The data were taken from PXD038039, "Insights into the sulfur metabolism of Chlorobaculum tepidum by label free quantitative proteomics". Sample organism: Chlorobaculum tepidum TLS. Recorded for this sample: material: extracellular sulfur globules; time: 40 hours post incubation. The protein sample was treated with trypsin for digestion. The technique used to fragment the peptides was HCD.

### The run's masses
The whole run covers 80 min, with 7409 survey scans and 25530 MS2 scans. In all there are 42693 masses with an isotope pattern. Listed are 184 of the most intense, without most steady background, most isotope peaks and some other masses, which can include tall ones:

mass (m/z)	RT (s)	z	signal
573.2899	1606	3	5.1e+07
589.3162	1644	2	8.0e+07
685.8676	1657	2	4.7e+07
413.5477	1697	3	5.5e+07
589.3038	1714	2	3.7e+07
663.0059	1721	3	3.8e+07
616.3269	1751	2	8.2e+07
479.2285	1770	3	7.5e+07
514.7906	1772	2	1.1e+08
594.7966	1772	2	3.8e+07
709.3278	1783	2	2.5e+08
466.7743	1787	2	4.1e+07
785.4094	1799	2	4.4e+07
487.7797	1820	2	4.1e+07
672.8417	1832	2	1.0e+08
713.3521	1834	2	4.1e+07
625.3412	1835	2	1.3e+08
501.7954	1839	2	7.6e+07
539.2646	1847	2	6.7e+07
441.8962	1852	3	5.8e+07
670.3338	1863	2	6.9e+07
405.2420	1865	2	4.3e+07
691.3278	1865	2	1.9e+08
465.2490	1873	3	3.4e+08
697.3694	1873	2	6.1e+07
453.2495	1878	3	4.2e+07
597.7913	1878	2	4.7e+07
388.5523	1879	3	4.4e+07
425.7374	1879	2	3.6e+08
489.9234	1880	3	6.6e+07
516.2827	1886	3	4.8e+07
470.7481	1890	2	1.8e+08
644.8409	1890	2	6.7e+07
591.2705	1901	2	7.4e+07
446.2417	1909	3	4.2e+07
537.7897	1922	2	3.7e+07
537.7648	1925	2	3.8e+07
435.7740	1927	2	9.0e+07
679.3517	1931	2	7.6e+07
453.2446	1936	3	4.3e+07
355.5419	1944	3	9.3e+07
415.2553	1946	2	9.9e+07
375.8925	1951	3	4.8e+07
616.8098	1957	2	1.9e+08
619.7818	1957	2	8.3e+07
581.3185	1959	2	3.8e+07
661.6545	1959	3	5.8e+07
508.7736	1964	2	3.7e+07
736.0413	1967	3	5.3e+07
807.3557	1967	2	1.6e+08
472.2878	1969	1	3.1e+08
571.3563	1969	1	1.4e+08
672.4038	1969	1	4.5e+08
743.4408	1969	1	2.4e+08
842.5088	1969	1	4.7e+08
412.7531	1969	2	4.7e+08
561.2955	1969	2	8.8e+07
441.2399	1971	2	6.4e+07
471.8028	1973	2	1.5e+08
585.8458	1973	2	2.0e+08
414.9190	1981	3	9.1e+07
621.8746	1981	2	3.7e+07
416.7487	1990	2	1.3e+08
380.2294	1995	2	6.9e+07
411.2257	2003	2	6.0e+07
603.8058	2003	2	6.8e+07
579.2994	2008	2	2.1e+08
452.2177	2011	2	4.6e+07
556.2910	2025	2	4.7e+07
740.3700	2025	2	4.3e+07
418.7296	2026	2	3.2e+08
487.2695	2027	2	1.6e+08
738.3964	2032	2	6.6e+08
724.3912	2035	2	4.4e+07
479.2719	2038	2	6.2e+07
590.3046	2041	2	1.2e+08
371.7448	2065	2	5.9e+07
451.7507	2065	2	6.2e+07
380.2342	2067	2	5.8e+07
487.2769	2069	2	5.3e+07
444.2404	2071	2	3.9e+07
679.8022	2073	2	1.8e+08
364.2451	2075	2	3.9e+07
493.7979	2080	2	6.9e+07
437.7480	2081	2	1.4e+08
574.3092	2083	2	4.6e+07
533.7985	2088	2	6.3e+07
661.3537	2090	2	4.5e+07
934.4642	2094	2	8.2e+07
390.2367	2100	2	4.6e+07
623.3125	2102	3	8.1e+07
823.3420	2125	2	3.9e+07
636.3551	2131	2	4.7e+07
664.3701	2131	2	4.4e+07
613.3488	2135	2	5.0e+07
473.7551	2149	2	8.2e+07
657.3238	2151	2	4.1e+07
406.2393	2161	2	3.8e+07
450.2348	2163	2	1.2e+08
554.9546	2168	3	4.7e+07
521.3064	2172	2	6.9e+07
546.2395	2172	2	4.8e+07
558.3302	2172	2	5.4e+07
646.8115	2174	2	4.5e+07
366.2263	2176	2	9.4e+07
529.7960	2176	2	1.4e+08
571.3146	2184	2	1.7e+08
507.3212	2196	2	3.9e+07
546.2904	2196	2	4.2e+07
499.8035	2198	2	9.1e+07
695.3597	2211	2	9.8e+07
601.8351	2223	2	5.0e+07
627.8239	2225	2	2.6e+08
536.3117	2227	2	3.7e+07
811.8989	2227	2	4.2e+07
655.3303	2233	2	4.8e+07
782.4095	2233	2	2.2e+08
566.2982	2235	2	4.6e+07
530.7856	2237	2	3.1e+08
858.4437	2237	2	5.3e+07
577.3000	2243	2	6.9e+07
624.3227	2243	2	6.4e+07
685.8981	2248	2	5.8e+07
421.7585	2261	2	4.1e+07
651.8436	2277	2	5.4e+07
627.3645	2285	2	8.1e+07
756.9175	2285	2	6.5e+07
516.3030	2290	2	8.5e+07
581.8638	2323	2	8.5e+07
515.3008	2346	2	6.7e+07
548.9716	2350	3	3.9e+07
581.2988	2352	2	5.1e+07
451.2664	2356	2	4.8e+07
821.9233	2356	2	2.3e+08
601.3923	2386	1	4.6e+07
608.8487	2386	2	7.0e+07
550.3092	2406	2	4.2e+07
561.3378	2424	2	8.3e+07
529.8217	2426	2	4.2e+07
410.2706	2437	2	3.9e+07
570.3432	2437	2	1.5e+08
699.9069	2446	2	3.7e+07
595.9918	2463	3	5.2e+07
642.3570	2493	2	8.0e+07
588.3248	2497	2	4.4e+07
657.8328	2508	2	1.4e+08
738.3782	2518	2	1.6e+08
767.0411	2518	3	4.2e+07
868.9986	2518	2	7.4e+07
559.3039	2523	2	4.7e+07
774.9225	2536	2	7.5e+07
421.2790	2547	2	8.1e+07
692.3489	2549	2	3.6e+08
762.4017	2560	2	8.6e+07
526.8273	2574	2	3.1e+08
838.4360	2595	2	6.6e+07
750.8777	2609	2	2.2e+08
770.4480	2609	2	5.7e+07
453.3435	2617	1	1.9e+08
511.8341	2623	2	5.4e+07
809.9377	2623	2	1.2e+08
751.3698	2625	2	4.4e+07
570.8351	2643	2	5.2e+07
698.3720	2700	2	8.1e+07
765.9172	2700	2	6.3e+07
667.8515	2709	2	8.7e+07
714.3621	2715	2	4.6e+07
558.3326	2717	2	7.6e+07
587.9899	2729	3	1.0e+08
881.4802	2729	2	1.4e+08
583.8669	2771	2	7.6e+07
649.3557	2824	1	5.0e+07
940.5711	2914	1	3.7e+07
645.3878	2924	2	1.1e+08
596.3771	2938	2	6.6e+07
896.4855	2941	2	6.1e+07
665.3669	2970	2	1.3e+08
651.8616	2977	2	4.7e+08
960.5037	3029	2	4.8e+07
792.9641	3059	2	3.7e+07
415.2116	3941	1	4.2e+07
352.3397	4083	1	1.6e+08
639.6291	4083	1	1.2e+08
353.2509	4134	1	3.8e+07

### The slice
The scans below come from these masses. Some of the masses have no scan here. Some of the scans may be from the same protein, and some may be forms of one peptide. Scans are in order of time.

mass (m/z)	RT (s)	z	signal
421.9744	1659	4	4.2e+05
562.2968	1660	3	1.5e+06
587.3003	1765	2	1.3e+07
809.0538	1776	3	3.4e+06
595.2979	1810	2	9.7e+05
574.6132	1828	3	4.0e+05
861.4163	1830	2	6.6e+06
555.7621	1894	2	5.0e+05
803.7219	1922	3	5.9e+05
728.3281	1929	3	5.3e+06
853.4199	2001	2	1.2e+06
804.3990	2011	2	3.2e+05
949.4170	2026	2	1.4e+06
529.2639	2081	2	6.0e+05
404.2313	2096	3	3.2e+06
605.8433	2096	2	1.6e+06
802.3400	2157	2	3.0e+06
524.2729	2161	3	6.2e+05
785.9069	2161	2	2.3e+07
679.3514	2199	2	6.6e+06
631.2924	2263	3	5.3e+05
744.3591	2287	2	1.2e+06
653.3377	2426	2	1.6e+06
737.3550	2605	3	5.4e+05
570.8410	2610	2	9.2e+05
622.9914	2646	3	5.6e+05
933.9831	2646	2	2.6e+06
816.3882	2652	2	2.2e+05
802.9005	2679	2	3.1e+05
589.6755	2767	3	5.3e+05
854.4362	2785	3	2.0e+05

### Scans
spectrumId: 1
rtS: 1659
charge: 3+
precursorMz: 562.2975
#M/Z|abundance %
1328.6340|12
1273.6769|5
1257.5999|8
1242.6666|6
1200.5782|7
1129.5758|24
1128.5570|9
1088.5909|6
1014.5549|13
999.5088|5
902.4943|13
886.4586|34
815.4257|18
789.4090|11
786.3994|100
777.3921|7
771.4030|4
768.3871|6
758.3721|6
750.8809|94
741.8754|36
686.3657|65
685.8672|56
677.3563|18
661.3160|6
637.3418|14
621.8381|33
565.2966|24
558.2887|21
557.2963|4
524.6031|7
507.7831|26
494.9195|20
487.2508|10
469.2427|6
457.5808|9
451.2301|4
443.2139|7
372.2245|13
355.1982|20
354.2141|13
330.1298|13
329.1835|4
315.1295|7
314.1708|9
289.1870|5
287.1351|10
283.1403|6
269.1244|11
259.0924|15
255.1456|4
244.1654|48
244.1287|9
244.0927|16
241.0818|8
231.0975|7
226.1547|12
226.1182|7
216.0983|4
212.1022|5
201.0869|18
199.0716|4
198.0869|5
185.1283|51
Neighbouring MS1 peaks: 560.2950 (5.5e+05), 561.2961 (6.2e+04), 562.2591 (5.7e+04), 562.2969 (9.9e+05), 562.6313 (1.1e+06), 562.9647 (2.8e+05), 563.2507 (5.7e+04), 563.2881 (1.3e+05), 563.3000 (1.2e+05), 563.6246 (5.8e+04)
Matched peaks: 244.1654 (y2) | 372.2245 (y3) | 487.2508 (y4) | 244.1287 (y4^2) | 558.2887 (y5) | 815.4257 (y7) | 886.4586 (y8) | 1014.5549 (y9) | 507.7831 (y9^2) | 1129.5758 (y10) | 565.2966 (y10^2) | 1242.6666 (y11) | 621.8381 (y11^2) | 686.3657 (y12^2) | 750.8809 (y13^2) | 786.3994 (y14^2) | 524.6031 (y14^3) | 185.1283 (b2) | 314.1708 (b3) | 443.2139 (b4) | 999.5088 (b9) | 226.1547 (y2-H2O) | 354.2141 (y3-H2O) | 355.1982 (y3-NH3) | 469.2427 (y4-H2O) | 677.3563 (y12-H2O^2) | 741.8754 (y13-H2O^2) | 777.3921 (y14-H2O^2) | 201.0869 (int AE) | 216.0983 (int DQ-CO) | 226.1182 (int QP) | 231.0975 (int EE-CO) | 241.0818 (int EE-H2O) | 244.0927 (int DQ) | 259.0924 (int EE) | 315.1295 (int ADQ) | 329.1835 (int KAE) | 330.1298 (int AEE)
Ranking:
* LAEEIDKAEKADQPK, probability 0.99
Protein: Cytochrome c-555, membrane-bound (CT0073, Q8KG95)

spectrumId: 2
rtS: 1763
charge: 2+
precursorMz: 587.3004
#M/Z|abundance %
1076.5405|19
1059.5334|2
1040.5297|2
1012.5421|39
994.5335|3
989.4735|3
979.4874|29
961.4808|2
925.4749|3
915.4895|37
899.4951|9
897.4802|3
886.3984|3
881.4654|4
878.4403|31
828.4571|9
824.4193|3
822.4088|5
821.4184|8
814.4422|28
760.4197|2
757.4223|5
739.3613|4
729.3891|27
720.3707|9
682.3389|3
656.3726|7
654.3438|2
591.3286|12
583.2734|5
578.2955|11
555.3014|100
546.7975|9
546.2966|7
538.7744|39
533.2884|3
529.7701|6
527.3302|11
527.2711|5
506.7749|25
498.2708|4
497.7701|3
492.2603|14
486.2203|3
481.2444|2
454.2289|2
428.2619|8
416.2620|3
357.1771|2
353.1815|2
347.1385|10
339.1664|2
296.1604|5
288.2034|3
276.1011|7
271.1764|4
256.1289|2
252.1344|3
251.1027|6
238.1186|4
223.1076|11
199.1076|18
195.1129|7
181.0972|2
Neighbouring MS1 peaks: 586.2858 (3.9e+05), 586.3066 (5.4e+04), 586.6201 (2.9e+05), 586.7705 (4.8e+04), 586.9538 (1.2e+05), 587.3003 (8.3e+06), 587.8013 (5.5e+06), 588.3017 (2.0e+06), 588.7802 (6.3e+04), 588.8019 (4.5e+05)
Matched peaks: 288.2034 (y2) | 492.2603 (y4) | 591.3286 (y5) | 720.3707 (y6) | 821.4184 (y7) | 878.4403 (y8) | 979.4874 (y9) | 1076.5405 (y10) | 538.7744 (y10^2) | 195.1129 (b2) | 296.1604 (b3) | 353.1815 (b4) | 454.2289 (b5) | 583.2734 (b6) | 682.3389 (b7) | 739.3613 (b8) | 886.3984 (b9) | 271.1764 (y2-NH3) | 428.2619 (y4-CH4SO) | 527.3302 (y5-CH4SO) | 656.3726 (y6-CH4SO) | 757.4223 (y7-CH4SO) | 814.4422 (y8-CH4SO) | 915.4895 (y9-CH4SO) | 961.4808 (y9-H2O) | 481.2444 (y9-H2O^2) | 1012.5421 (y10-CH4SO) | 506.7749 (y10-CH4SO^2) | 529.7701 (y10-H2O^2) | 654.3438 (a7) | 555.3014 (prec-CH4SO^2) | 578.2955 (prec-H2O^2) | 238.1186 (int PTG-H2O) | 256.1289 (int PTG) | 357.1771 (int PTGT) | 486.2203 (int PTGTE)
Ranking:
* PPTGTEVGM[Oxidation]IR, probability 0.99
Protein: Elongation factor 4 (lepA, Q8KCH0)

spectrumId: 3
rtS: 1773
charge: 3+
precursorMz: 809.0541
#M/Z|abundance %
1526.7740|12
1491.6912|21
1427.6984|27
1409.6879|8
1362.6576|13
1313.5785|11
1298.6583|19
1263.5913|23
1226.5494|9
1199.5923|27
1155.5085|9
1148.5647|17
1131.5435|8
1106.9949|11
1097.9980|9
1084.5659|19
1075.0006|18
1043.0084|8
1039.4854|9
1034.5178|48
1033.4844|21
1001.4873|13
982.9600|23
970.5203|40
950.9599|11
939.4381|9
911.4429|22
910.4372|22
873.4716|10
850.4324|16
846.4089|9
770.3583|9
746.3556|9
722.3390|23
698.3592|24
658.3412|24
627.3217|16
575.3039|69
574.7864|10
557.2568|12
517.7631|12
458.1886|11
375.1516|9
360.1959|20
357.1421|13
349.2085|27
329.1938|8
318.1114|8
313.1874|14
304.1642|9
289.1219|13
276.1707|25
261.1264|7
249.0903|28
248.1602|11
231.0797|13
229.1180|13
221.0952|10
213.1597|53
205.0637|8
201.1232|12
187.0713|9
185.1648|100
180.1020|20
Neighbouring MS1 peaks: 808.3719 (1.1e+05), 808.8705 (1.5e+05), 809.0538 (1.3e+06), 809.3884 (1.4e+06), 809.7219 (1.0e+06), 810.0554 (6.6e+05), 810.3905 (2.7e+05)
Matched peaks: 248.1602 (y2) | 349.2085 (y3) | 575.3039 (y5) | 722.3390 (y6) | 850.4324 (y7) | 1034.5178 (y9) | 517.7631 (y9^2) | 1148.5647 (y10) | 574.7864 (y10^2) | 1263.5913 (y11) | 1362.6576 (y12) | 1491.6912 (y13) | 746.3556 (y13^2) | 846.4089 (y15^2) | 939.4381 (y17^2) | 982.9600 (y18^2) | 1033.4844 (y19^2) | 1106.9949 (y20^2) | 213.1597 (b2) | 360.1959 (b3) | 658.3412 (y6-CH4SO) | 873.4716 (y8-CH4SO) | 970.5203 (y9-CH4SO) | 1084.5659 (y10-CH4SO) | 1131.5435 (y10-NH3) | 1199.5923 (y11-CH4SO) | 1298.6583 (y12-CH4SO) | 1427.6984 (y13-CH4SO) | 1526.7740 (y14-CH4SO) | 950.9599 (y18-CH4SO^2) | 1001.4873 (y19-CH4SO^2) | 1075.0006 (y20-CH4SO^2) | 1097.9980 (y20-H2O^2) | 185.1648 (a2) | 187.0713 (int GE) | 201.1232 (int TV) | 221.0952 (int M[Oxidation]T-CO) | 229.1180 (int VE) | 231.0797 (int M[Oxidation]T-H2O) | 249.0903 (int M[Oxidation]T) | 261.1264 (int IM[Oxidation]) | 313.1874 (int PSK) | 375.1516 (int TSGE) | 458.1886 (int EVDN)
Ranking:
* VIM[Oxidation]TSGETVEVDNPSKM[Oxidation]PETTK, probability 0.99
Protein: Elongation factor 4 (lepA, Q8KCH0)

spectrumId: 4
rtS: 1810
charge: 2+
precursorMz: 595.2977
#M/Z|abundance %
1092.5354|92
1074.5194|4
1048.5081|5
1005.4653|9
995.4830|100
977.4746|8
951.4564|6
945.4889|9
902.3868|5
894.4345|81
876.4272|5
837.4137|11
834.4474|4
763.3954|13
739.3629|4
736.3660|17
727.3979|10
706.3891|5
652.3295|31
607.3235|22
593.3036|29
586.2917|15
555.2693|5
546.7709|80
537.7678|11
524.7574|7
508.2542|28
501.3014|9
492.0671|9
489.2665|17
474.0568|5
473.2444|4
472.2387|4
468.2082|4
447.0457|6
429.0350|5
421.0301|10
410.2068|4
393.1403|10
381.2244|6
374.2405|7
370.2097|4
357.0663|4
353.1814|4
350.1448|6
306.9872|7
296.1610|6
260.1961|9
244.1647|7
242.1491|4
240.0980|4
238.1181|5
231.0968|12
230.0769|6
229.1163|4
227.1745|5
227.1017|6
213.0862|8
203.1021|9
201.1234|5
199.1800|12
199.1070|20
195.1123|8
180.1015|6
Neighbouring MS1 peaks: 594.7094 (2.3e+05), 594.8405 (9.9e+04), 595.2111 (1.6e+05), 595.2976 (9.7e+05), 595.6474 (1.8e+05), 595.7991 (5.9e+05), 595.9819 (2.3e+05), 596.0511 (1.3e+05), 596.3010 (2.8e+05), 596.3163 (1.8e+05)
Relative to scan 2, the neutral mass is about 15.99 Da heavier. Recurring here: that scan's b2, b3, b4 and b8. Moved by the same mass: that scan's b9 to 902.3868, y4 to 508.2542, y5 to 607.3235, y6 to 736.3660, y7 to 837.4137.
Matched peaks: 508.2542 (y4) | 607.3235 (y5) | 736.3660 (y6) | 837.4137 (y7) | 894.4345 (y8) | 995.4830 (y9) | 1092.5354 (y10) | 546.7709 (y10^2) | 195.1123 (b2) | 296.1610 (b3) | 353.1814 (b4) | 739.3629 (b8) | 902.3868 (b9) | 410.2068 (y7-H2O^2) | 876.4272 (y8-H2O) | 977.4746 (y9-H2O) | 1074.5194 (y10-H2O) | 537.7678 (y10-H2O^2) | 586.2917 (prec-H2O^2) | 199.1070 (int PT) | 201.1234 (int EV-CO) | 203.1021 (int TE-CO) | 213.0862 (int TE-H2O) | 229.1163 (int EV) | 231.0968 (int TE)
Ranking:
* PPTGTEVGM[Dioxidation]IR, probability 0.90
Protein: Elongation factor 4 (lepA, Q8KCH0)

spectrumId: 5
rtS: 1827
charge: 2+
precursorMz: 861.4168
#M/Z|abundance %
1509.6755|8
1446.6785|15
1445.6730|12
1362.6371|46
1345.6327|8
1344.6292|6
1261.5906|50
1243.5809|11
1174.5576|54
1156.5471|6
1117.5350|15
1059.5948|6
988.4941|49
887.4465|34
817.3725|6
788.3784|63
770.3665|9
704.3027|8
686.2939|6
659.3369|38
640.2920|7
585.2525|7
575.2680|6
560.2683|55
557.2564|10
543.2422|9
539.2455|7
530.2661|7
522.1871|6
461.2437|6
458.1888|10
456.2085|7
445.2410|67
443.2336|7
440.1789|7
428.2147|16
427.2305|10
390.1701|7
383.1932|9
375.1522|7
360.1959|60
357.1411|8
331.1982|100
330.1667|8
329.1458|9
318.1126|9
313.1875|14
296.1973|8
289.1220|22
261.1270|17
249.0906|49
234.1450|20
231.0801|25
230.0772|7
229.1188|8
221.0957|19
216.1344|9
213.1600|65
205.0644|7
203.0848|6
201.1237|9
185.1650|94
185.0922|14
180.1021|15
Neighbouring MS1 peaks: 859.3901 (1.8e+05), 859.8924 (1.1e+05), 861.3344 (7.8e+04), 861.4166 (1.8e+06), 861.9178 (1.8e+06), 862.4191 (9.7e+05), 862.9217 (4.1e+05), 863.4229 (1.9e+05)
Relative to scan 3, this peptide measures about 703.32 Da lighter. The peaks in common include that scan's b2 and b3. Moved by the same mass: that scan's y9 to 331.1982 (y3 here), y10 to 445.2410 (y4 here), y11 to 560.2683 (y5 here), y12 to 659.3369 (y6 here), y13 to 788.3784 (y7 here).
Matched peaks: 234.1450 (y2) | 331.1982 (y3) | 445.2410 (y4) | 560.2683 (y5) | 659.3369 (y6) | 788.3784 (y7) | 887.4465 (y8) | 988.4941 (y9) | 1117.5350 (y10) | 1174.5576 (y11) | 1261.5906 (y12) | 1362.6371 (y13) | 1509.6755 (y14) | 213.1600 (b2) | 360.1959 (b3) | 461.2437 (b4) | 216.1344 (y2-H2O) | 313.1875 (y3-H2O) | 427.2305 (y4-H2O) | 428.2147 (y4-NH3) | 543.2422 (y5-NH3) | 770.3665 (y7-H2O) | 1156.5471 (y11-H2O) | 1243.5809 (y12-H2O) | 1344.6292 (y13-H2O) | 1445.6730 (y14-CH4SO) | 296.1973 (b3-CH4SO) | 443.2336 (b4-H2O) | 530.2661 (b5-H2O) | 817.3725 (b8-H2O) | 185.1650 (a2) | 185.0922 (int PS) | 201.1237 (int TV) | 221.0957 (int M[Oxidation]T-CO) | 229.1188 (int VE) | 230.0772 (int DN) | 231.0801 (int M[Oxidation]T-H2O) | 249.0906 (int M[Oxidation]T) | 261.1270 (int IM[Oxidation]) | 329.1458 (int VDN) | 330.1667 (int ETV) | 375.1522 (int TSGE) | 458.1888 (int EVDN) | 1345.6327 (y13-H2O iso1) | 1446.6785 (y14-CH4SO iso1)
Ranking:
* VIM[Oxidation]TSGETVEVDNPSK, probability 0.99
Protein: Elongation factor 4 (lepA, Q8KCH0)

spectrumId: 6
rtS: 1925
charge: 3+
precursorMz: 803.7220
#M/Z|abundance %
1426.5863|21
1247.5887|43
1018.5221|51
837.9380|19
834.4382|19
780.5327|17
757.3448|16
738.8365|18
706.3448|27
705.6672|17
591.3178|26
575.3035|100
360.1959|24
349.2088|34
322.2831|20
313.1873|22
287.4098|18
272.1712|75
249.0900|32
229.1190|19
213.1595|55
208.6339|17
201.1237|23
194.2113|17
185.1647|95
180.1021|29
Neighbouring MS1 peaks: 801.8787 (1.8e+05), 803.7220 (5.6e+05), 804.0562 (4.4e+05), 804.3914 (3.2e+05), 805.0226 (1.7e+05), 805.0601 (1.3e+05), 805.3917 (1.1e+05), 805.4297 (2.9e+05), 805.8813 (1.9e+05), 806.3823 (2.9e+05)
Relative to scan 3, the neutral mass is about 16.00 Da lighter. Shared peaks include that scan's b2, b3, y3 and y5. Shifted by that mass: that scan's y6 to 706.3448, y7 to 834.4382, y9 to 1018.5221, y11 to 1247.5887.
Matched peaks: 349.2088 (y3) | 575.3035 (y5) | 706.3448 (y6) | 834.4382 (y7) | 1018.5221 (y9) | 1247.5887 (y11) | 213.1595 (b2) | 360.1959 (b3) | 185.1647 (a2) | 201.1237 (int TV) | 229.1190 (int VE) | 249.0900 (int M[Oxidation]T) | 313.1873 (int PSK)
Ranking:
* VIM[Oxidation]TSGETVEVDNPSKMPETTK, probability 0.90
Protein: Elongation factor 4 (lepA, Q8KCH0)

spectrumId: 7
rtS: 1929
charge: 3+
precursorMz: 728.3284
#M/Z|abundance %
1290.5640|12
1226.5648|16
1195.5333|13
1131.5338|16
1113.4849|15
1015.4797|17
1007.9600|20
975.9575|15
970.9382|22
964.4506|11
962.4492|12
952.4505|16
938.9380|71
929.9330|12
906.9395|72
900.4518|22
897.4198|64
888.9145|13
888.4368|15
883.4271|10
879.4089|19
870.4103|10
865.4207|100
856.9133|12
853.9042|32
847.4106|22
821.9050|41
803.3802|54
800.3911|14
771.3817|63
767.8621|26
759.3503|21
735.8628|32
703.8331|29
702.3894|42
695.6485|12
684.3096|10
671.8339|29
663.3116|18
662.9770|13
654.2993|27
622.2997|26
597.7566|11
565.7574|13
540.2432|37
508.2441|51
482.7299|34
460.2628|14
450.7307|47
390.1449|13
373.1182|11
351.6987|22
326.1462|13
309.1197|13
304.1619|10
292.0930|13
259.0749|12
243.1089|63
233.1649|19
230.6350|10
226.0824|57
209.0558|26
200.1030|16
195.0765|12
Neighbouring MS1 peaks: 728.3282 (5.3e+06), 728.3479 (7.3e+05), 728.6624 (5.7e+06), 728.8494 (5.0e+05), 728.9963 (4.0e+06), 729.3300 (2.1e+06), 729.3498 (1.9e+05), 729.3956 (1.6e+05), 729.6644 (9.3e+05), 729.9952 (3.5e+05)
Matched peaks: 304.1619 (y2) | 460.2628 (y3) | 230.6350 (y3^2) | 702.3894 (y5) | 351.6987 (y5^2) | 964.4506 (y7) | 482.7299 (y7^2) | 540.2432 (y8^2) | 597.7566 (y9^2) | 654.2993 (y10^2) | 703.8331 (y11^2) | 767.8621 (y12^2) | 803.3802 (y13^2) | 853.9042 (y14^2) | 897.4198 (y15^2) | 970.9382 (y16^2) | 243.1089 (b2) | 390.1449 (b3) | 800.3911 (y6-NH3) | 900.4518 (y7-CH4SO) | 450.7307 (y7-CH4SO^2) | 1015.4797 (y8-CH4SO) | 508.2441 (y8-CH4SO^2) | 565.7574 (y9-CH4SO^2) | 1290.5640 (y10-NH3) | 622.2997 (y10-CH4SO^2) | 671.8339 (y11-CH4SO^2) | 735.8628 (y12-CH4SO^2) | 759.3503 (y12-NH3^2) | 771.3817 (y13-CH4SO^2) | 821.9050 (y14-CH4SO^2) | 865.4207 (y15-CH4SO^2) | 888.9145 (y15-NH3^2) | 938.9380 (y16-CH4SO^2) | 226.0824 (b2-NH3) | 326.1462 (b3-CH4SO) | 373.1182 (b3-NH3)
Ranking:
* NQM[Oxidation]STAQVLDDM[Oxidation]DLERER, probability 0.99
Protein: Elongation factor 4 (lepA, Q8KCH0)

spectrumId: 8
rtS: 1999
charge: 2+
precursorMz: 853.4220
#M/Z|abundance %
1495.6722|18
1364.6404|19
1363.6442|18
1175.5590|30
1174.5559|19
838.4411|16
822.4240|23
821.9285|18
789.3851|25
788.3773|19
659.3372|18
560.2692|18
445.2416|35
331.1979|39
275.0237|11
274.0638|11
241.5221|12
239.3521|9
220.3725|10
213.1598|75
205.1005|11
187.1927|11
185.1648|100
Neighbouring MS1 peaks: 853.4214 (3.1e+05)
Relative to scan 5, this peptide measures about 15.99 Da lighter. Recurring here: scan 5's b2, y3, y5, y6, y7 and y11.
Matched peaks: 331.1979 (y3) | 560.2692 (y5) | 659.3372 (y6) | 788.3773 (y7) | 1174.5559 (y11) | 213.1598 (b2) | 185.1648 (a2)
Ranking:
* VIMTSGETVEVDNPSK, probability 0.90
Protein: Elongation factor 4 (lepA, Q8KCH0)

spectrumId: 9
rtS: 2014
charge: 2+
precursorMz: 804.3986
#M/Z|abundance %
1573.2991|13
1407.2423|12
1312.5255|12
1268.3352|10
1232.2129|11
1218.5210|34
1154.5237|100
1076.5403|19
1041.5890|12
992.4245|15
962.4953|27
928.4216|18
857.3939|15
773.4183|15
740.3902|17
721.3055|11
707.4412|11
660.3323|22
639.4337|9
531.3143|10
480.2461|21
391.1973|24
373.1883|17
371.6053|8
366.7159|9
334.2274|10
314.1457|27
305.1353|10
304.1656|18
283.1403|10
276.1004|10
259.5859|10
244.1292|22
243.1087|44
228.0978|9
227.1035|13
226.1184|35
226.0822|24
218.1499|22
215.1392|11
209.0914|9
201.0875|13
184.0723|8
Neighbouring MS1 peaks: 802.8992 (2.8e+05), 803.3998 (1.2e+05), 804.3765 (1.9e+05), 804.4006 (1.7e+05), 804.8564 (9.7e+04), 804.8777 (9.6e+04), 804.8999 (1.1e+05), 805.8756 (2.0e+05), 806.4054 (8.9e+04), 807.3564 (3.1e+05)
Matched peaks: no assignments
Ranking: no peptide assigned

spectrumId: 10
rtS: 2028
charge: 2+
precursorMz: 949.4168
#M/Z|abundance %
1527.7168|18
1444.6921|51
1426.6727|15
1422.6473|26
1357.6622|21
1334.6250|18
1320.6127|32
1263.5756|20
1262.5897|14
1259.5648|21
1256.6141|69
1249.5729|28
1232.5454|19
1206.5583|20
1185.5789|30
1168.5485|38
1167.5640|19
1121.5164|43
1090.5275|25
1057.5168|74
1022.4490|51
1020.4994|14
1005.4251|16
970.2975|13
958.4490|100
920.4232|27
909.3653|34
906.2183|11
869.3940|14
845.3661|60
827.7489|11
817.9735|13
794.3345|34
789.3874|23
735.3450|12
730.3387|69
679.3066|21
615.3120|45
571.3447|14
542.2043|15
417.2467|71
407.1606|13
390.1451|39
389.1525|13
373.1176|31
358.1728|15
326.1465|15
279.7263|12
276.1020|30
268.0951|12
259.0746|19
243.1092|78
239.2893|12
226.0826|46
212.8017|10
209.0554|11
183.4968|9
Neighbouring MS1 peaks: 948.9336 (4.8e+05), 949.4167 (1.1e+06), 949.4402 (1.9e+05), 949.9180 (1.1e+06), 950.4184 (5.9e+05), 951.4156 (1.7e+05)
Against scan 7, the neutral mass is about 285.14 Da lighter. Recurring here: scan 7's b2 and b3. Moved by the same mass: that scan's y5 to 417.2467 (y3 here), y7 to 679.3066 (y5 here).
Matched peaks: 417.2467 (y3) | 679.3066 (y5) | 794.3345 (y6) | 909.3653 (y7) | 1022.4490 (y8) | 1121.5164 (y9) | 1249.5729 (y10) | 1320.6127 (y11) | 243.1092 (b2) | 390.1451 (b3) | 615.3120 (y5-CH4SO) | 730.3387 (y6-CH4SO) | 845.3661 (y7-CH4SO) | 958.4490 (y8-CH4SO) | 1005.4251 (y8-NH3) | 1057.5168 (y9-CH4SO) | 1185.5789 (y10-CH4SO) | 1232.5454 (y10-NH3) | 1256.6141 (y11-CH4SO) | 1357.6622 (y12-CH4SO) | 1444.6921 (y13-CH4SO) | 226.0826 (b2-NH3) | 326.1465 (b3-CH4SO) | 373.1176 (b3-NH3) | 407.1606 (int M[Oxidation]STA)
Ranking:
* NQM[Oxidation]STAQVLDDM[Oxidation]DLER, probability 0.99
Protein: Elongation factor 4 (lepA, Q8KCH0)
Probably co-isolated: SIM[Oxidation]QSAGDAVMGSAAAAGER, charge 2, m/z 948.43; its peaks: 789.3874 (y9) | 920.4232 (y10) | 1090.5275 (y12) | 1262.5897 (y14)

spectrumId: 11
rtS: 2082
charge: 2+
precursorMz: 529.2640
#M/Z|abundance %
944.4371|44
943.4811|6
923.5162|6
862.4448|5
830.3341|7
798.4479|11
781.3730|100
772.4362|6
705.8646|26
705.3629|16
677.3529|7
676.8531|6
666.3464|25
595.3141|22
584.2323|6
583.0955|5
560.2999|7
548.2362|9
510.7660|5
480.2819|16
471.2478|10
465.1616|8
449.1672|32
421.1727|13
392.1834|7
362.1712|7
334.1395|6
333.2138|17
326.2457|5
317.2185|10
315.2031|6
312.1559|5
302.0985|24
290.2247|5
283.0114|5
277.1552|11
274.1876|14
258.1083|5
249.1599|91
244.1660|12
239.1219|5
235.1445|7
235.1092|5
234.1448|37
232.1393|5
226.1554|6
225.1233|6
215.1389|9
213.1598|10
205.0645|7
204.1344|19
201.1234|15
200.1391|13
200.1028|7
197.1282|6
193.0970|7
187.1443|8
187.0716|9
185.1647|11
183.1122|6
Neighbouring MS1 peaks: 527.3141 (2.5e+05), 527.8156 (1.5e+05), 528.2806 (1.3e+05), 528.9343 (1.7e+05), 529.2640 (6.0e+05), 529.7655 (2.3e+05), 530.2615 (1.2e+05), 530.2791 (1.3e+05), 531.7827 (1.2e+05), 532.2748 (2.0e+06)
Matched peaks: 234.1448 (y2) | 333.2138 (y3) | 480.2819 (y4) | 595.3141 (y5) | 666.3464 (y6) | 781.3730 (y7) | 944.4371 (y8) | 277.1552 (b2) | 392.1834 (b3) | 315.2031 (y3-H2O) | 249.1599 (a2) | 187.0716 (int DA) | 302.0985 (int DAD) | 334.1395 (int ADF) | 362.1712 (int DFV) | 449.1672 (int DADF) | 465.1616 (int YDAD)
Ranking:
* LYDADFVSK, probability 0.99
Protein: Polysulfide reductase, subunit A, putative (CT0496, Q8KF36)

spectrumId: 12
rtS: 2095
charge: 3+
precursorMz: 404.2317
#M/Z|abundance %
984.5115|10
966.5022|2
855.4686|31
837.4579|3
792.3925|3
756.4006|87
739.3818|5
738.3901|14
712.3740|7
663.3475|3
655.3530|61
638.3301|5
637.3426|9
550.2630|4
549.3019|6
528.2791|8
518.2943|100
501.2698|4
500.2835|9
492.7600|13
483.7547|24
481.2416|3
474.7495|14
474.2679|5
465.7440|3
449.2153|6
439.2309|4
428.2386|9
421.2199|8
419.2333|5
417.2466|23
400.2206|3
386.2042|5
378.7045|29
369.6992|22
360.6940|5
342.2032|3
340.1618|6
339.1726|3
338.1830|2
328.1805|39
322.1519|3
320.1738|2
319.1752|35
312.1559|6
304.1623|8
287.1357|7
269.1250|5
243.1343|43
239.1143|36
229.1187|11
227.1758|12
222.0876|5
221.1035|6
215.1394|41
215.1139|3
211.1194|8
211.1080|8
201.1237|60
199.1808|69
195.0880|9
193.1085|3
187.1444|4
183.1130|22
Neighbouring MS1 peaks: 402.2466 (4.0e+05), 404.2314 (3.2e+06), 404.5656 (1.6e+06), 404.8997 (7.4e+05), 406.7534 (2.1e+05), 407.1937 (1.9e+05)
Matched peaks: 304.1623 (y2) | 417.2466 (y3) | 518.2943 (y4) | 655.3530 (y5) | 328.1805 (y5^2) | 756.4006 (y6) | 378.7045 (y6^2) | 855.4686 (y7) | 428.2386 (y7^2) | 984.5115 (y8) | 492.7600 (y8^2) | 549.3019 (y9^2) | 227.1758 (b2) | 287.1357 (y2-NH3) | 400.2206 (y3-NH3) | 500.2835 (y4-H2O) | 501.2698 (y4-NH3) | 637.3426 (y5-H2O) | 638.3301 (y5-NH3) | 319.1752 (y5-H2O^2) | 738.3901 (y6-H2O) | 739.3818 (y6-NH3) | 369.6992 (y6-H2O^2) | 837.4579 (y7-H2O) | 419.2333 (y7-H2O^2) | 966.5022 (y8-H2O) | 483.7547 (y8-H2O^2) | 199.1808 (a2) | 183.1130 (int VT-H2O) | 187.1444 (int TL-CO) | 201.1237 (int VT) | 211.1080 (int EV-H2O) | 211.1194 (int TH-CO) | 215.1394 (int TL) | 221.1035 (int TH-H2O) | 229.1187 (int EV) | 239.1143 (int TH) | 243.1343 (int LE) | 320.1738 (int VTH-H2O) | 322.1519 (int THT-H2O) | 338.1830 (int VTH) | 340.1618 (int THT) | 342.2032 (int LEV) | 439.2309 (int VTHT) | 481.2416 (int HTLE)
Ranking:
* LLEVTHTLER, probability 0.99
Protein: Elongation factor 4 (lepA, Q8KCH0)

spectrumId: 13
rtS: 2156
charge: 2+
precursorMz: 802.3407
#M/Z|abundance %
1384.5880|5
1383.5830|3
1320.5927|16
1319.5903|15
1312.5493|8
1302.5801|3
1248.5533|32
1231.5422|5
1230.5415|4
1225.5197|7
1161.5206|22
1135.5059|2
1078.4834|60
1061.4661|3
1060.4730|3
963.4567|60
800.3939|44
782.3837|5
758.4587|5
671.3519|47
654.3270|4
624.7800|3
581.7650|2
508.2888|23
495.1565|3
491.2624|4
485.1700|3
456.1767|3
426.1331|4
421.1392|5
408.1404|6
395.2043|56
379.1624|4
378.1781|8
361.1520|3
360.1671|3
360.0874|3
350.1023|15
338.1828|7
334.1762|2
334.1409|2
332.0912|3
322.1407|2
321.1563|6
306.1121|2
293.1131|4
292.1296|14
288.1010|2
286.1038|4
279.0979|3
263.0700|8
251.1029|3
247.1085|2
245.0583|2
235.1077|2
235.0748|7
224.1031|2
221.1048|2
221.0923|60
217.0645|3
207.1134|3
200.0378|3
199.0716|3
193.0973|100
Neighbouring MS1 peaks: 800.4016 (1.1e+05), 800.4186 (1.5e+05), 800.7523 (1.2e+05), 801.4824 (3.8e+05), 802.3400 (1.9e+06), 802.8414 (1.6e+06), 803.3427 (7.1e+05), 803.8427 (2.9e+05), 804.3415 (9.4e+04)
Matched peaks: 338.1828 (y2) | 395.2043 (y3) | 508.2888 (y4) | 671.3519 (y5) | 800.3939 (y6) | 963.4567 (y7) | 1078.4834 (y8) | 1225.5197 (y9) | 1312.5493 (y10) | 1383.5830 (y11) | 221.0923 (b2) | 292.1296 (b3) | 379.1624 (b4) | 321.1563 (y2-NH3) | 378.1781 (y3-NH3) | 491.2624 (y4-NH3) | 654.3270 (y5-NH3) | 782.3837 (y6-H2O) | 1060.4730 (y8-H2O) | 1061.4661 (y8-NH3) | 1161.5206 (y9-CH4SO) | 1248.5533 (y10-CH4SO) | 1319.5903 (y11-CH4SO) | 361.1520 (b4-H2O) | 193.0973 (a2) | 207.1134 (int YA-CO) | 217.0645 (int SM[Oxidation]-H2O) | 235.0748 (int SM[Oxidation]) | 235.1077 (int YA) | 251.1029 (int DY-CO) | 263.0700 (int M[Oxidation]D) | 279.0979 (int DY) | 288.1010 (int ASM[Oxidation]-H2O) | 293.1131 (int YE) | 306.1121 (int ASM[Oxidation]) | 322.1407 (int YAS) | 332.0912 (int SM[Oxidation]D-H2O) | 334.1762 (int YIG) | 350.1023 (int SM[Oxidation]D) | 408.1404 (int DYE) | 421.1392 (int ASM[Oxidation]D) | 426.1331 (int M[Oxidation]DY) | 456.1767 (int YEY) | 1320.5927 (y11-CH4SO iso1) | 1384.5880 (y11 iso1)
Ranking:
* GYASM[Oxidation]DYEYIGYR, probability 0.99
Protein: Elongation factor 4 (lepA, Q8KCH0)

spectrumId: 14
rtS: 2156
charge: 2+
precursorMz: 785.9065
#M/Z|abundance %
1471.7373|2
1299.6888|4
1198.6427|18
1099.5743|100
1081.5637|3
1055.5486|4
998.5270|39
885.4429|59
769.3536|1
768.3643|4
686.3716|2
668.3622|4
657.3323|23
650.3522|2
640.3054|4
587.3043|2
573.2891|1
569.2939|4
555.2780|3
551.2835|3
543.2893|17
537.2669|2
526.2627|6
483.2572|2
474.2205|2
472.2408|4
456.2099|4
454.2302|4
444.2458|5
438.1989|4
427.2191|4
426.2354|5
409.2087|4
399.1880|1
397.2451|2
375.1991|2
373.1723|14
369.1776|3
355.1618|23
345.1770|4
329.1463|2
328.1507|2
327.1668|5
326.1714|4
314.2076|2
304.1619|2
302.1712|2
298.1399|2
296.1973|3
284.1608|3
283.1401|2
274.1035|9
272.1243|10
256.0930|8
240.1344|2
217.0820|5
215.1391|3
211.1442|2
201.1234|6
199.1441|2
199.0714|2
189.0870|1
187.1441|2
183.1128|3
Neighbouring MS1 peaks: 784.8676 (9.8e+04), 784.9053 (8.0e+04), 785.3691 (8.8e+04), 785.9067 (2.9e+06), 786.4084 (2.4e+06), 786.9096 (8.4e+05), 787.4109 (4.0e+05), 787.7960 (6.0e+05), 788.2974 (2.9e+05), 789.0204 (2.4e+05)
Matched peaks: 304.1619 (y2) | 375.1991 (y3) | 543.2893 (y5) | 657.3323 (y6) | 885.4429 (y8) | 998.5270 (y9) | 1099.5743 (y10) | 1198.6427 (y11) | 1299.6888 (y12) | 650.3522 (y12^2) | 1471.7373 (y14) | 272.1243 (b3) | 373.1723 (b4) | 472.2408 (b5) | 573.2891 (b6) | 686.3716 (b7) | 526.2627 (y5-NH3) | 640.3054 (y6-NH3) | 768.3643 (y7-H2O) | 769.3536 (y7-NH3) | 1081.5637 (y10-H2O) | 355.1618 (b4-H2O) | 454.2302 (b5-H2O) | 555.2780 (b6-H2O) | 668.3622 (b7-H2O) | 345.1770 (a4) | 444.2458 (a5) | 183.1128 (int TV-H2O) | 187.1441 (int TL-CO) | 189.0870 (int DT-CO) | 199.0714 (int DT-H2O) | 201.1234 (int TV) | 215.1391 (int TL) | 217.0820 (int DT) | 240.1344 (int PAA) | 256.0930 (int GDT-H2O) | 274.1035 (int GDT) | 283.1401 (int NPA) | 284.1608 (int TVT-H2O) | 296.1973 (int VTL-H2O) | 302.1712 (int TVT) | 314.2076 (int VTL) | 369.1776 (int PAAE)
Ranking:
* VGDTVTLVENPAAER, probability 0.99
Protein: Elongation factor 4 (lepA, Q8KCH0)

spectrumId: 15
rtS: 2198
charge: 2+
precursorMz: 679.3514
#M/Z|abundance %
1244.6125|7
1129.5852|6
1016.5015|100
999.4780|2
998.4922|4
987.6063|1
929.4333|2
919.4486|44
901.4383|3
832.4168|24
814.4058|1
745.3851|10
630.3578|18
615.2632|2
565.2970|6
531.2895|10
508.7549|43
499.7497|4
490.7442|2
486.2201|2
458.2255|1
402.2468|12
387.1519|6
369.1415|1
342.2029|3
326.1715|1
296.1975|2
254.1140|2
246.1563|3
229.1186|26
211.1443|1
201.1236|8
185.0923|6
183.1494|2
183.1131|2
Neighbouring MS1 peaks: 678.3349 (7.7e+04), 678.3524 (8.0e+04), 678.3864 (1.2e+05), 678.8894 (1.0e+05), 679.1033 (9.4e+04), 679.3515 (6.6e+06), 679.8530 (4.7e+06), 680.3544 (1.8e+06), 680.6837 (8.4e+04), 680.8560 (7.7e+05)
Matched peaks: 246.1563 (y2) | 402.2468 (y4) | 531.2895 (y5) | 630.3578 (y6) | 745.3851 (y7) | 832.4168 (y8) | 919.4486 (y9) | 1016.5015 (y10) | 508.7549 (y10^2) | 1129.5852 (y11) | 565.2970 (y11^2) | 1244.6125 (y12) | 229.1186 (b2) | 342.2029 (b3) | 814.4058 (y8-H2O) | 901.4383 (y9-H2O) | 998.4922 (y10-H2O) | 999.4780 (y10-NH3) | 499.7497 (y10-H2O^2) | 201.1236 (a2) | 183.1494 (int LP-CO) | 185.0923 (int PS) | 211.1443 (int LP) | 326.1715 (int DLP) | 387.1519 (int PSSD) | 486.2201 (int PSSDV) | 615.2632 (int PSSDVE)
Ranking:
* IDLPSSDVEGVAR, probability 0.99
Protein: Elongation factor 4 (lepA, Q8KCH0)

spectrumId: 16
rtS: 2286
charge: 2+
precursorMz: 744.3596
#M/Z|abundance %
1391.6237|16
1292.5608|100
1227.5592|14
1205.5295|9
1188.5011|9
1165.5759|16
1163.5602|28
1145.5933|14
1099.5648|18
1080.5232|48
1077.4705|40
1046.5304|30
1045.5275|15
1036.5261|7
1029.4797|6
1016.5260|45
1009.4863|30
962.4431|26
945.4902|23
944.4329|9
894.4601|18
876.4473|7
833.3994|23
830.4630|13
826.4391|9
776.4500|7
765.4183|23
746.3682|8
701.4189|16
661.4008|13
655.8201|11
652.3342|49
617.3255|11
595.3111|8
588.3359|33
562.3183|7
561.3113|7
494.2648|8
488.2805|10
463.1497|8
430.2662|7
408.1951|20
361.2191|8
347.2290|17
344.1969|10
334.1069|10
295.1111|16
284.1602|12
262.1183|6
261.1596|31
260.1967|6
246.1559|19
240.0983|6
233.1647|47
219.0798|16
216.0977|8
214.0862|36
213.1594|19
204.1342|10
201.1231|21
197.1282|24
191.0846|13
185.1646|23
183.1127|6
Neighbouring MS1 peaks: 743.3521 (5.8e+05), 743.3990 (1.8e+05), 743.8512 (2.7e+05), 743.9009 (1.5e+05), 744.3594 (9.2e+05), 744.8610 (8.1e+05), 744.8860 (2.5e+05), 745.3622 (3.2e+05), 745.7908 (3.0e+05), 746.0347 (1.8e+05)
Matched peaks: 260.1967 (y2) | 347.2290 (y3) | 494.2648 (y4) | 595.3111 (y5) | 652.3342 (y6) | 765.4183 (y7) | 894.4601 (y8) | 1009.4863 (y9) | 1080.5232 (y10) | 1227.5592 (y11) | 261.1596 (b2) | 408.1951 (b3) | 430.2662 (y4-CH4SO) | 588.3359 (y6-CH4SO) | 701.4189 (y7-CH4SO) | 830.4630 (y8-CH4SO) | 876.4473 (y8-H2O) | 945.4902 (y9-CH4SO) | 1016.5260 (y10-CH4SO) | 1163.5602 (y11-CH4SO) | 344.1969 (b3-CH4SO) | 233.1647 (a2) | 334.1069 (int M[Oxidation]AD) | 463.1497 (int M[Oxidation]ADE)
Ranking:
* IFM[Oxidation]ADEIGTM[Oxidation]SLK, probability 0.99
Protein: Elongation factor 4 (lepA, Q8KCH0)

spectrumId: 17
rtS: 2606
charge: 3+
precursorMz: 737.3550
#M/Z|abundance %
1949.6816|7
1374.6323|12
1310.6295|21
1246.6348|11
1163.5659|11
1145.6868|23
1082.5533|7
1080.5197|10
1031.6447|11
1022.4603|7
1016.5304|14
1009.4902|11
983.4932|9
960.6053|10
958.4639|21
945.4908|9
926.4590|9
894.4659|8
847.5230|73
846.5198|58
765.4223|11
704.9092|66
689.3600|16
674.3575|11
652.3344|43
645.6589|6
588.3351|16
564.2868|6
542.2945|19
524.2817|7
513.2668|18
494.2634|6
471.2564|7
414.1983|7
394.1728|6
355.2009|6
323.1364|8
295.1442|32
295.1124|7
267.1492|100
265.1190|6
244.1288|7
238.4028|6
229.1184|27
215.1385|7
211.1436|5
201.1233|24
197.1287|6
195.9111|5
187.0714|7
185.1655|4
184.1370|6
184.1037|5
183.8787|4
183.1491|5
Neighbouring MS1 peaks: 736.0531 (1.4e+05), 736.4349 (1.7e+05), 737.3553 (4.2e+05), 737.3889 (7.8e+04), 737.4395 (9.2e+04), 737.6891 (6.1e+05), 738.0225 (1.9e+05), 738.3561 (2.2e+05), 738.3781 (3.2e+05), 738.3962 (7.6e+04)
Compared with scan 16, the neutral mass is about 722.34 Da heavier. The peaks in common include that scan's y4, y6, y7, y8, y9 and y10. Moved by the same mass: that scan's b2 to 983.4932 (b8 here).
Matched peaks: 494.2634 (y4) | 652.3344 (y6) | 765.4223 (y7) | 894.4659 (y8) | 1009.4902 (y9) | 1080.5197 (y10) | 1374.6323 (y12) | 958.4639 (y17^2) | 295.1442 (b2) | 983.4932 (b8) | 588.3351 (y6-CH4SO) | 945.4908 (y9-CH4SO) | 1016.5304 (y10-CH4SO) | 1163.5659 (y11-CH4SO) | 1310.6295 (y12-CH4SO) | 926.4590 (y17-CH4SO^2) | 267.1492 (a2) | 471.2564 (int NDKI)
Ranking:
* FFANDKIFM[Oxidation]ADEIGTM[Oxidation]SLK, probability 0.99
Protein: Elongation factor 4 (lepA, Q8KCH0)

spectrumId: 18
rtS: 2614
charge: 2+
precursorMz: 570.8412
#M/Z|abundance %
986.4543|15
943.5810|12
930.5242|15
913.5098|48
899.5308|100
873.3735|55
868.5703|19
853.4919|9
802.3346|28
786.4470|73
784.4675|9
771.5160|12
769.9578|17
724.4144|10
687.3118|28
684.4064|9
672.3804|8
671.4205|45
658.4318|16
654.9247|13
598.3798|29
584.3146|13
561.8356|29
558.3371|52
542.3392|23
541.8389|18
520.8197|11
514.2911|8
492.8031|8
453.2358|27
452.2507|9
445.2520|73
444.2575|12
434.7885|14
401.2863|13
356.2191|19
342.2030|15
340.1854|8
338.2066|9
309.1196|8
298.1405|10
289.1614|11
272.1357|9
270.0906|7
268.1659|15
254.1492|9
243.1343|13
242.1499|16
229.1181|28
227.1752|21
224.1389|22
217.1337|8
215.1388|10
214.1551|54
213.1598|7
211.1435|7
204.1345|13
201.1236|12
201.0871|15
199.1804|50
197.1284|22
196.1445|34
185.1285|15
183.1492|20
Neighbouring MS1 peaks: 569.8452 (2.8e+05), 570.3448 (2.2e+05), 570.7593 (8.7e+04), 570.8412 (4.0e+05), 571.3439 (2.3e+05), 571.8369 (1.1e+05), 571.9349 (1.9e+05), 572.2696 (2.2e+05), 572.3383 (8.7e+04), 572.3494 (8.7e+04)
Matched peaks: 289.1614 (y2) | 445.2520 (y4) | 558.3371 (y5) | 671.4205 (y6) | 786.4470 (y7) | 899.5308 (y8) | 242.1499 (b2) | 272.1357 (y2-NH3) | 224.1389 (b2-H2O) | 338.2066 (b3-NH3) | 452.2507 (b4-H2O) | 453.2358 (b4-NH3) | 214.1551 (a2) | 561.8356 (prec-H2O^2) | 342.2030 (int IID)
Ranking:
* QIIDLIGVNR, probability 0.99
Protein: Elongation factor 4 (lepA, Q8KCH0)

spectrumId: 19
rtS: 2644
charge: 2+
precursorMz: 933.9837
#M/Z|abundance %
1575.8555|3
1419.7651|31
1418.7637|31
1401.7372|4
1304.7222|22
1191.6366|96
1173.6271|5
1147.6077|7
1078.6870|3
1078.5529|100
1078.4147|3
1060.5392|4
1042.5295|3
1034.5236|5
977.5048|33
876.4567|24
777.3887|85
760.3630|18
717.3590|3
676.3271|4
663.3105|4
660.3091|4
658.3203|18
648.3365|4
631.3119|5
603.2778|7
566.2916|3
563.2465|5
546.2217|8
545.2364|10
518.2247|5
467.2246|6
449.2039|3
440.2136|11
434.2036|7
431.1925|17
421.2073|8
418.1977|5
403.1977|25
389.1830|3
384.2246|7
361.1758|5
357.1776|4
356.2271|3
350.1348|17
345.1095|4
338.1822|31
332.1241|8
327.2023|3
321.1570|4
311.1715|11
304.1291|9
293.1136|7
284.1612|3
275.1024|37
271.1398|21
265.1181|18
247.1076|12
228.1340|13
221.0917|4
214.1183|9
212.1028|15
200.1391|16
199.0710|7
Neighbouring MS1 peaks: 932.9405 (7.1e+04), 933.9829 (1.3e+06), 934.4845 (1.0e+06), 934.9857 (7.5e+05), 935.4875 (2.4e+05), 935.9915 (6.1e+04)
Matched peaks: 338.1822 (y2) | 467.2246 (y3) | 566.2916 (y4) | 777.3887 (y6) | 876.4567 (y7) | 977.5048 (y8) | 1078.5529 (y9) | 1191.6366 (y10) | 1304.7222 (y11) | 1418.7637 (y12) | 293.1136 (b2) | 350.1348 (b3) | 449.2039 (b4) | 563.2465 (b5) | 676.3271 (b6) | 321.1570 (y2-NH3) | 663.3105 (y5-NH3) | 760.3630 (y6-NH3) | 1060.5392 (y9-H2O) | 1173.6271 (y10-H2O) | 1401.7372 (y12-NH3) | 275.1024 (b2-H2O) | 332.1241 (b3-H2O) | 431.1925 (b4-H2O) | 545.2364 (b5-H2O) | 546.2217 (b5-NH3) | 658.3203 (b6-H2O) | 265.1181 (a2) | 421.2073 (a4) | 648.3365 (a6) | 200.1391 (int NI-CO) | 212.1028 (int PN) | 214.1183 (int VN) | 221.0917 (int YG) | 228.1340 (int NI) | 271.1398 (int GVN) | 311.1715 (int VPN) | 327.2023 (int VNI) | 384.2246 (int GVNI) | 434.2036 (int YGVN) | 440.2136 (int PNVE) | 603.2778 (int PNVEY) | 1419.7651 (y12 iso1)
Ranking:
* EYGVNIITTVPNVEYR, probability 0.99
Protein: Elongation factor 4 (lepA, Q8KCH0)

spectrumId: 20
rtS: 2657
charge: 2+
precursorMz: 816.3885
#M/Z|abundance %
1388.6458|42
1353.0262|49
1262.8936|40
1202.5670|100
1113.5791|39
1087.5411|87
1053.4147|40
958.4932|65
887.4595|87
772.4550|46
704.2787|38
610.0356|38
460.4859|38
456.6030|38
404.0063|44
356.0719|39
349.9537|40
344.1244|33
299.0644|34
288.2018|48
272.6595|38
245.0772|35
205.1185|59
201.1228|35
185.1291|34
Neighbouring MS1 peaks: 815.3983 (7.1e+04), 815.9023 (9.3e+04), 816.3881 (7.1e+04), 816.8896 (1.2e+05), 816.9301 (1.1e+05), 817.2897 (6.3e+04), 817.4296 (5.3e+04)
Matched peaks: 887.4595 (y7) | 958.4932 (y8) | 1087.5411 (y9) | 1202.5670 (y10) | 1388.6458 (y11)
Ranking:
* AATWDEAYSYIVSR, probability 0.90
Protein: Polysulfide reductase, subunit A, putative (CT0496, Q8KF36)

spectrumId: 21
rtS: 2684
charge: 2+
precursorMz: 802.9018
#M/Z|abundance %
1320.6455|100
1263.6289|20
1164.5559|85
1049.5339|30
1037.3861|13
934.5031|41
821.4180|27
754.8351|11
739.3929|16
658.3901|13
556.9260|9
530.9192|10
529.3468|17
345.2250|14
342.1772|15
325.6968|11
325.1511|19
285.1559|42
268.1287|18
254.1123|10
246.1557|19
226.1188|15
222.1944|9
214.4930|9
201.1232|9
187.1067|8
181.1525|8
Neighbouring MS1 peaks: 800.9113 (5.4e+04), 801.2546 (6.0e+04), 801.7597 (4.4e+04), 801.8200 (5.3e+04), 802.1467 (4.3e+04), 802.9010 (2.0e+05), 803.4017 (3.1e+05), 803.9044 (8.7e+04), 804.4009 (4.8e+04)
Matched peaks: 246.1557 (y2) | 345.2250 (y3) | 529.3468 (y5) | 658.3901 (y6) | 821.4180 (y7) | 934.5031 (y8) | 1049.5339 (y9) | 1164.5559 (y10) | 1263.6289 (y11) | 1320.6455 (y12) | 285.1559 (b3) | 342.1772 (b4) | 268.1287 (b3-NH3) | 325.1511 (b4-NH3)
Ranking:
* NGIGVDDLM[Dioxidation]EAIVAR, probability 0.90
Protein: Elongation factor 4 (lepA, Q8KCH0)

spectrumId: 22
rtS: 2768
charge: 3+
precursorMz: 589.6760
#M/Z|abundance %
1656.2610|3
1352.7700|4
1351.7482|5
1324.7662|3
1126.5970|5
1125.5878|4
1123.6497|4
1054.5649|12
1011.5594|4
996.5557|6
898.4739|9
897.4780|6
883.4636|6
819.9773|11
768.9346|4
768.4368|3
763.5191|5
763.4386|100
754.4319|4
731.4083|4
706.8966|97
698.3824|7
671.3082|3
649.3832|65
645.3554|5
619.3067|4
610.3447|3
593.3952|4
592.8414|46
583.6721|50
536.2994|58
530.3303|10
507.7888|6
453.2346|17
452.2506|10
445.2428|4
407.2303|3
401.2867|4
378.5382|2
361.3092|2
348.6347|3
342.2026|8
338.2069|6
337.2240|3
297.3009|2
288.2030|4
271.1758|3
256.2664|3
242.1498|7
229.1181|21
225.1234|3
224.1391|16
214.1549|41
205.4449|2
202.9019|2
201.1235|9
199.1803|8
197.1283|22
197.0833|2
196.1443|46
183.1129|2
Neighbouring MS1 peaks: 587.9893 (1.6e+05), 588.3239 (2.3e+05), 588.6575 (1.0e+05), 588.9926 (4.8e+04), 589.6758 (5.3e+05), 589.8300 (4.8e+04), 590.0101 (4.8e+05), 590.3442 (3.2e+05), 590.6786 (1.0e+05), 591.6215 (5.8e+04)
Matched peaks: 288.2030 (y2) | 401.2867 (y3) | 530.3303 (y4) | 645.3554 (y5) | 507.7888 (y8^2) | 536.2994 (y9^2) | 592.8414 (y10^2) | 649.3832 (y11^2) | 706.8966 (y12^2) | 763.4386 (y13^2) | 819.9773 (y14^2) | 242.1498 (b2) | 271.1758 (y2-NH3) | 898.4739 (y7-NH3) | 996.5557 (y8-H2O) | 1054.5649 (y9-NH3) | 698.3824 (y12-NH3^2) | 754.4319 (y13-H2O^2) | 224.1391 (b2-H2O) | 225.1234 (b2-NH3) | 337.2240 (b3-H2O) | 338.2069 (b3-NH3) | 452.2506 (b4-H2O) | 453.2346 (b4-NH3) | 610.3447 (b11-H2O^2) | 731.4083 (b13-H2O^2) | 214.1549 (a2) | 583.6721 (prec-H2O^3) | 201.1235 (int ID-CO) | 229.1181 (int ID) | 342.2026 (int IID)
Ranking:
* QIIDLIGVNRDEILR, probability 0.99
Protein: Elongation factor 4 (lepA, Q8KCH0)

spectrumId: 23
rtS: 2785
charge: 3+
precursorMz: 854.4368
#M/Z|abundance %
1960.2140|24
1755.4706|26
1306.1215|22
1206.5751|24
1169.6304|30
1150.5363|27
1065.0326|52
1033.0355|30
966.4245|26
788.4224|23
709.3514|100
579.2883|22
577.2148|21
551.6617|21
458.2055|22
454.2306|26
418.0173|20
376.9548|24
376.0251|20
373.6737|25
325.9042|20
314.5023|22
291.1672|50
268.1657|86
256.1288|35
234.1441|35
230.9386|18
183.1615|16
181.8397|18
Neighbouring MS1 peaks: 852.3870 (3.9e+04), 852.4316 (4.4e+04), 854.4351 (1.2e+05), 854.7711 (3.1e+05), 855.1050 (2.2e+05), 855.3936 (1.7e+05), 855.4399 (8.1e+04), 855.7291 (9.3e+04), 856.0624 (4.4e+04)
Matched peaks: 234.1441 (y2) | 291.1672 (y3) | 454.2306 (y4) | 709.3514 (y7) | 1169.6304 (y11) | 1065.0326 (y19^2) | 1033.0355 (y19-CH4SO^2) | 268.1657 (b3-H2O) | 256.1288 (int PSA)
Ranking:
* ATLFTTEM[Oxidation]IRPDTVFLPSAYGSK, probability 0.90
Protein: Polysulfide reductase, subunit A, putative (CT0496, Q8KF36)

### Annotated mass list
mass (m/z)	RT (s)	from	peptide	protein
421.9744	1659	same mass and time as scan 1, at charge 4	LAEEIDKAEKADQPK	Cytochrome c-555, membrane-bound (Q8KG95)
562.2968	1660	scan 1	LAEEIDKAEKADQPK	Cytochrome c-555, membrane-bound (Q8KG95)
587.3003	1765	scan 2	PPTGTEVGM[Oxidation]IR	lepA
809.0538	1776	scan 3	VIM[Oxidation]TSGETVEVDNPSKM[Oxidation]PETTK	lepA
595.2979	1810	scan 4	PPTGTEVGM[Dioxidation]IR	lepA
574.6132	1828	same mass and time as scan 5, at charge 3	VIM[Oxidation]TSGETVEVDNPSK	lepA
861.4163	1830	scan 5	VIM[Oxidation]TSGETVEVDNPSK	lepA
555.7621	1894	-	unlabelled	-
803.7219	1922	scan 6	VIM[Oxidation]TSGETVEVDNPSKMPETTK	lepA
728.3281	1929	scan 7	NQM[Oxidation]STAQVLDDM[Oxidation]DLERER	lepA
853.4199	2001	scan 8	VIMTSGETVEVDNPSK	lepA
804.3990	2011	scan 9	unlabelled	-
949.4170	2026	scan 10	NQM[Oxidation]STAQVLDDM[Oxidation]DLER	lepA
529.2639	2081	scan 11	LYDADFVSK	Polysulfide reductase, subunit A, putative (Q8KF36)
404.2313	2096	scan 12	LLEVTHTLER	lepA
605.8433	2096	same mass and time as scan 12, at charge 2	LLEVTHTLER	lepA
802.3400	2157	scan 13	GYASM[Oxidation]DYEYIGYR	lepA
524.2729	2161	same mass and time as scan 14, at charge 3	VGDTVTLVENPAAER	lepA
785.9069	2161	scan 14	VGDTVTLVENPAAER	lepA
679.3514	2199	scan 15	IDLPSSDVEGVAR	lepA
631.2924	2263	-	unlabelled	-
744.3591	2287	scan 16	IFM[Oxidation]ADEIGTM[Oxidation]SLK	lepA
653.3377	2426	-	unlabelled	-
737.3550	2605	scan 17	FFANDKIFM[Oxidation]ADEIGTM[Oxidation]SLK	lepA
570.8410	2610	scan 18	QIIDLIGVNR	lepA
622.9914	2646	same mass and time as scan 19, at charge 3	EYGVNIITTVPNVEYR	lepA
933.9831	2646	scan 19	EYGVNIITTVPNVEYR	lepA
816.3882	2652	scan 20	AATWDEAYSYIVSR	Polysulfide reductase, subunit A, putative (Q8KF36)
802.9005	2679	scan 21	NGIGVDDLM[Dioxidation]EAIVAR	lepA
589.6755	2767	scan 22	QIIDLIGVNRDEILR	lepA
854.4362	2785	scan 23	ATLFTTEM[Oxidation]IRPDTVFLPSAYGSK	Polysulfide reductase, subunit A, putative (Q8KF36)

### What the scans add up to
- Scans 2, 3, 4, 5, 6, 7, 8, 10, 12, 13, 14, 15, 16, 17, 18, 19, 21 and 22: 15 peptides of Elongation factor 4 (lepA, Q8KCH0). These scans cover residues 2-12, 31-58, 141-168, 173-187, 233-251, 278-292, 366-403 and 473-485 of its 605 residues.
- Scans 11, 20 and 23: 3 peptides of Polysulfide reductase, subunit A, putative (CT0496, Q8KF36). These scans cover residues 126-139, 286-294 and 864-886 of its 929 residues.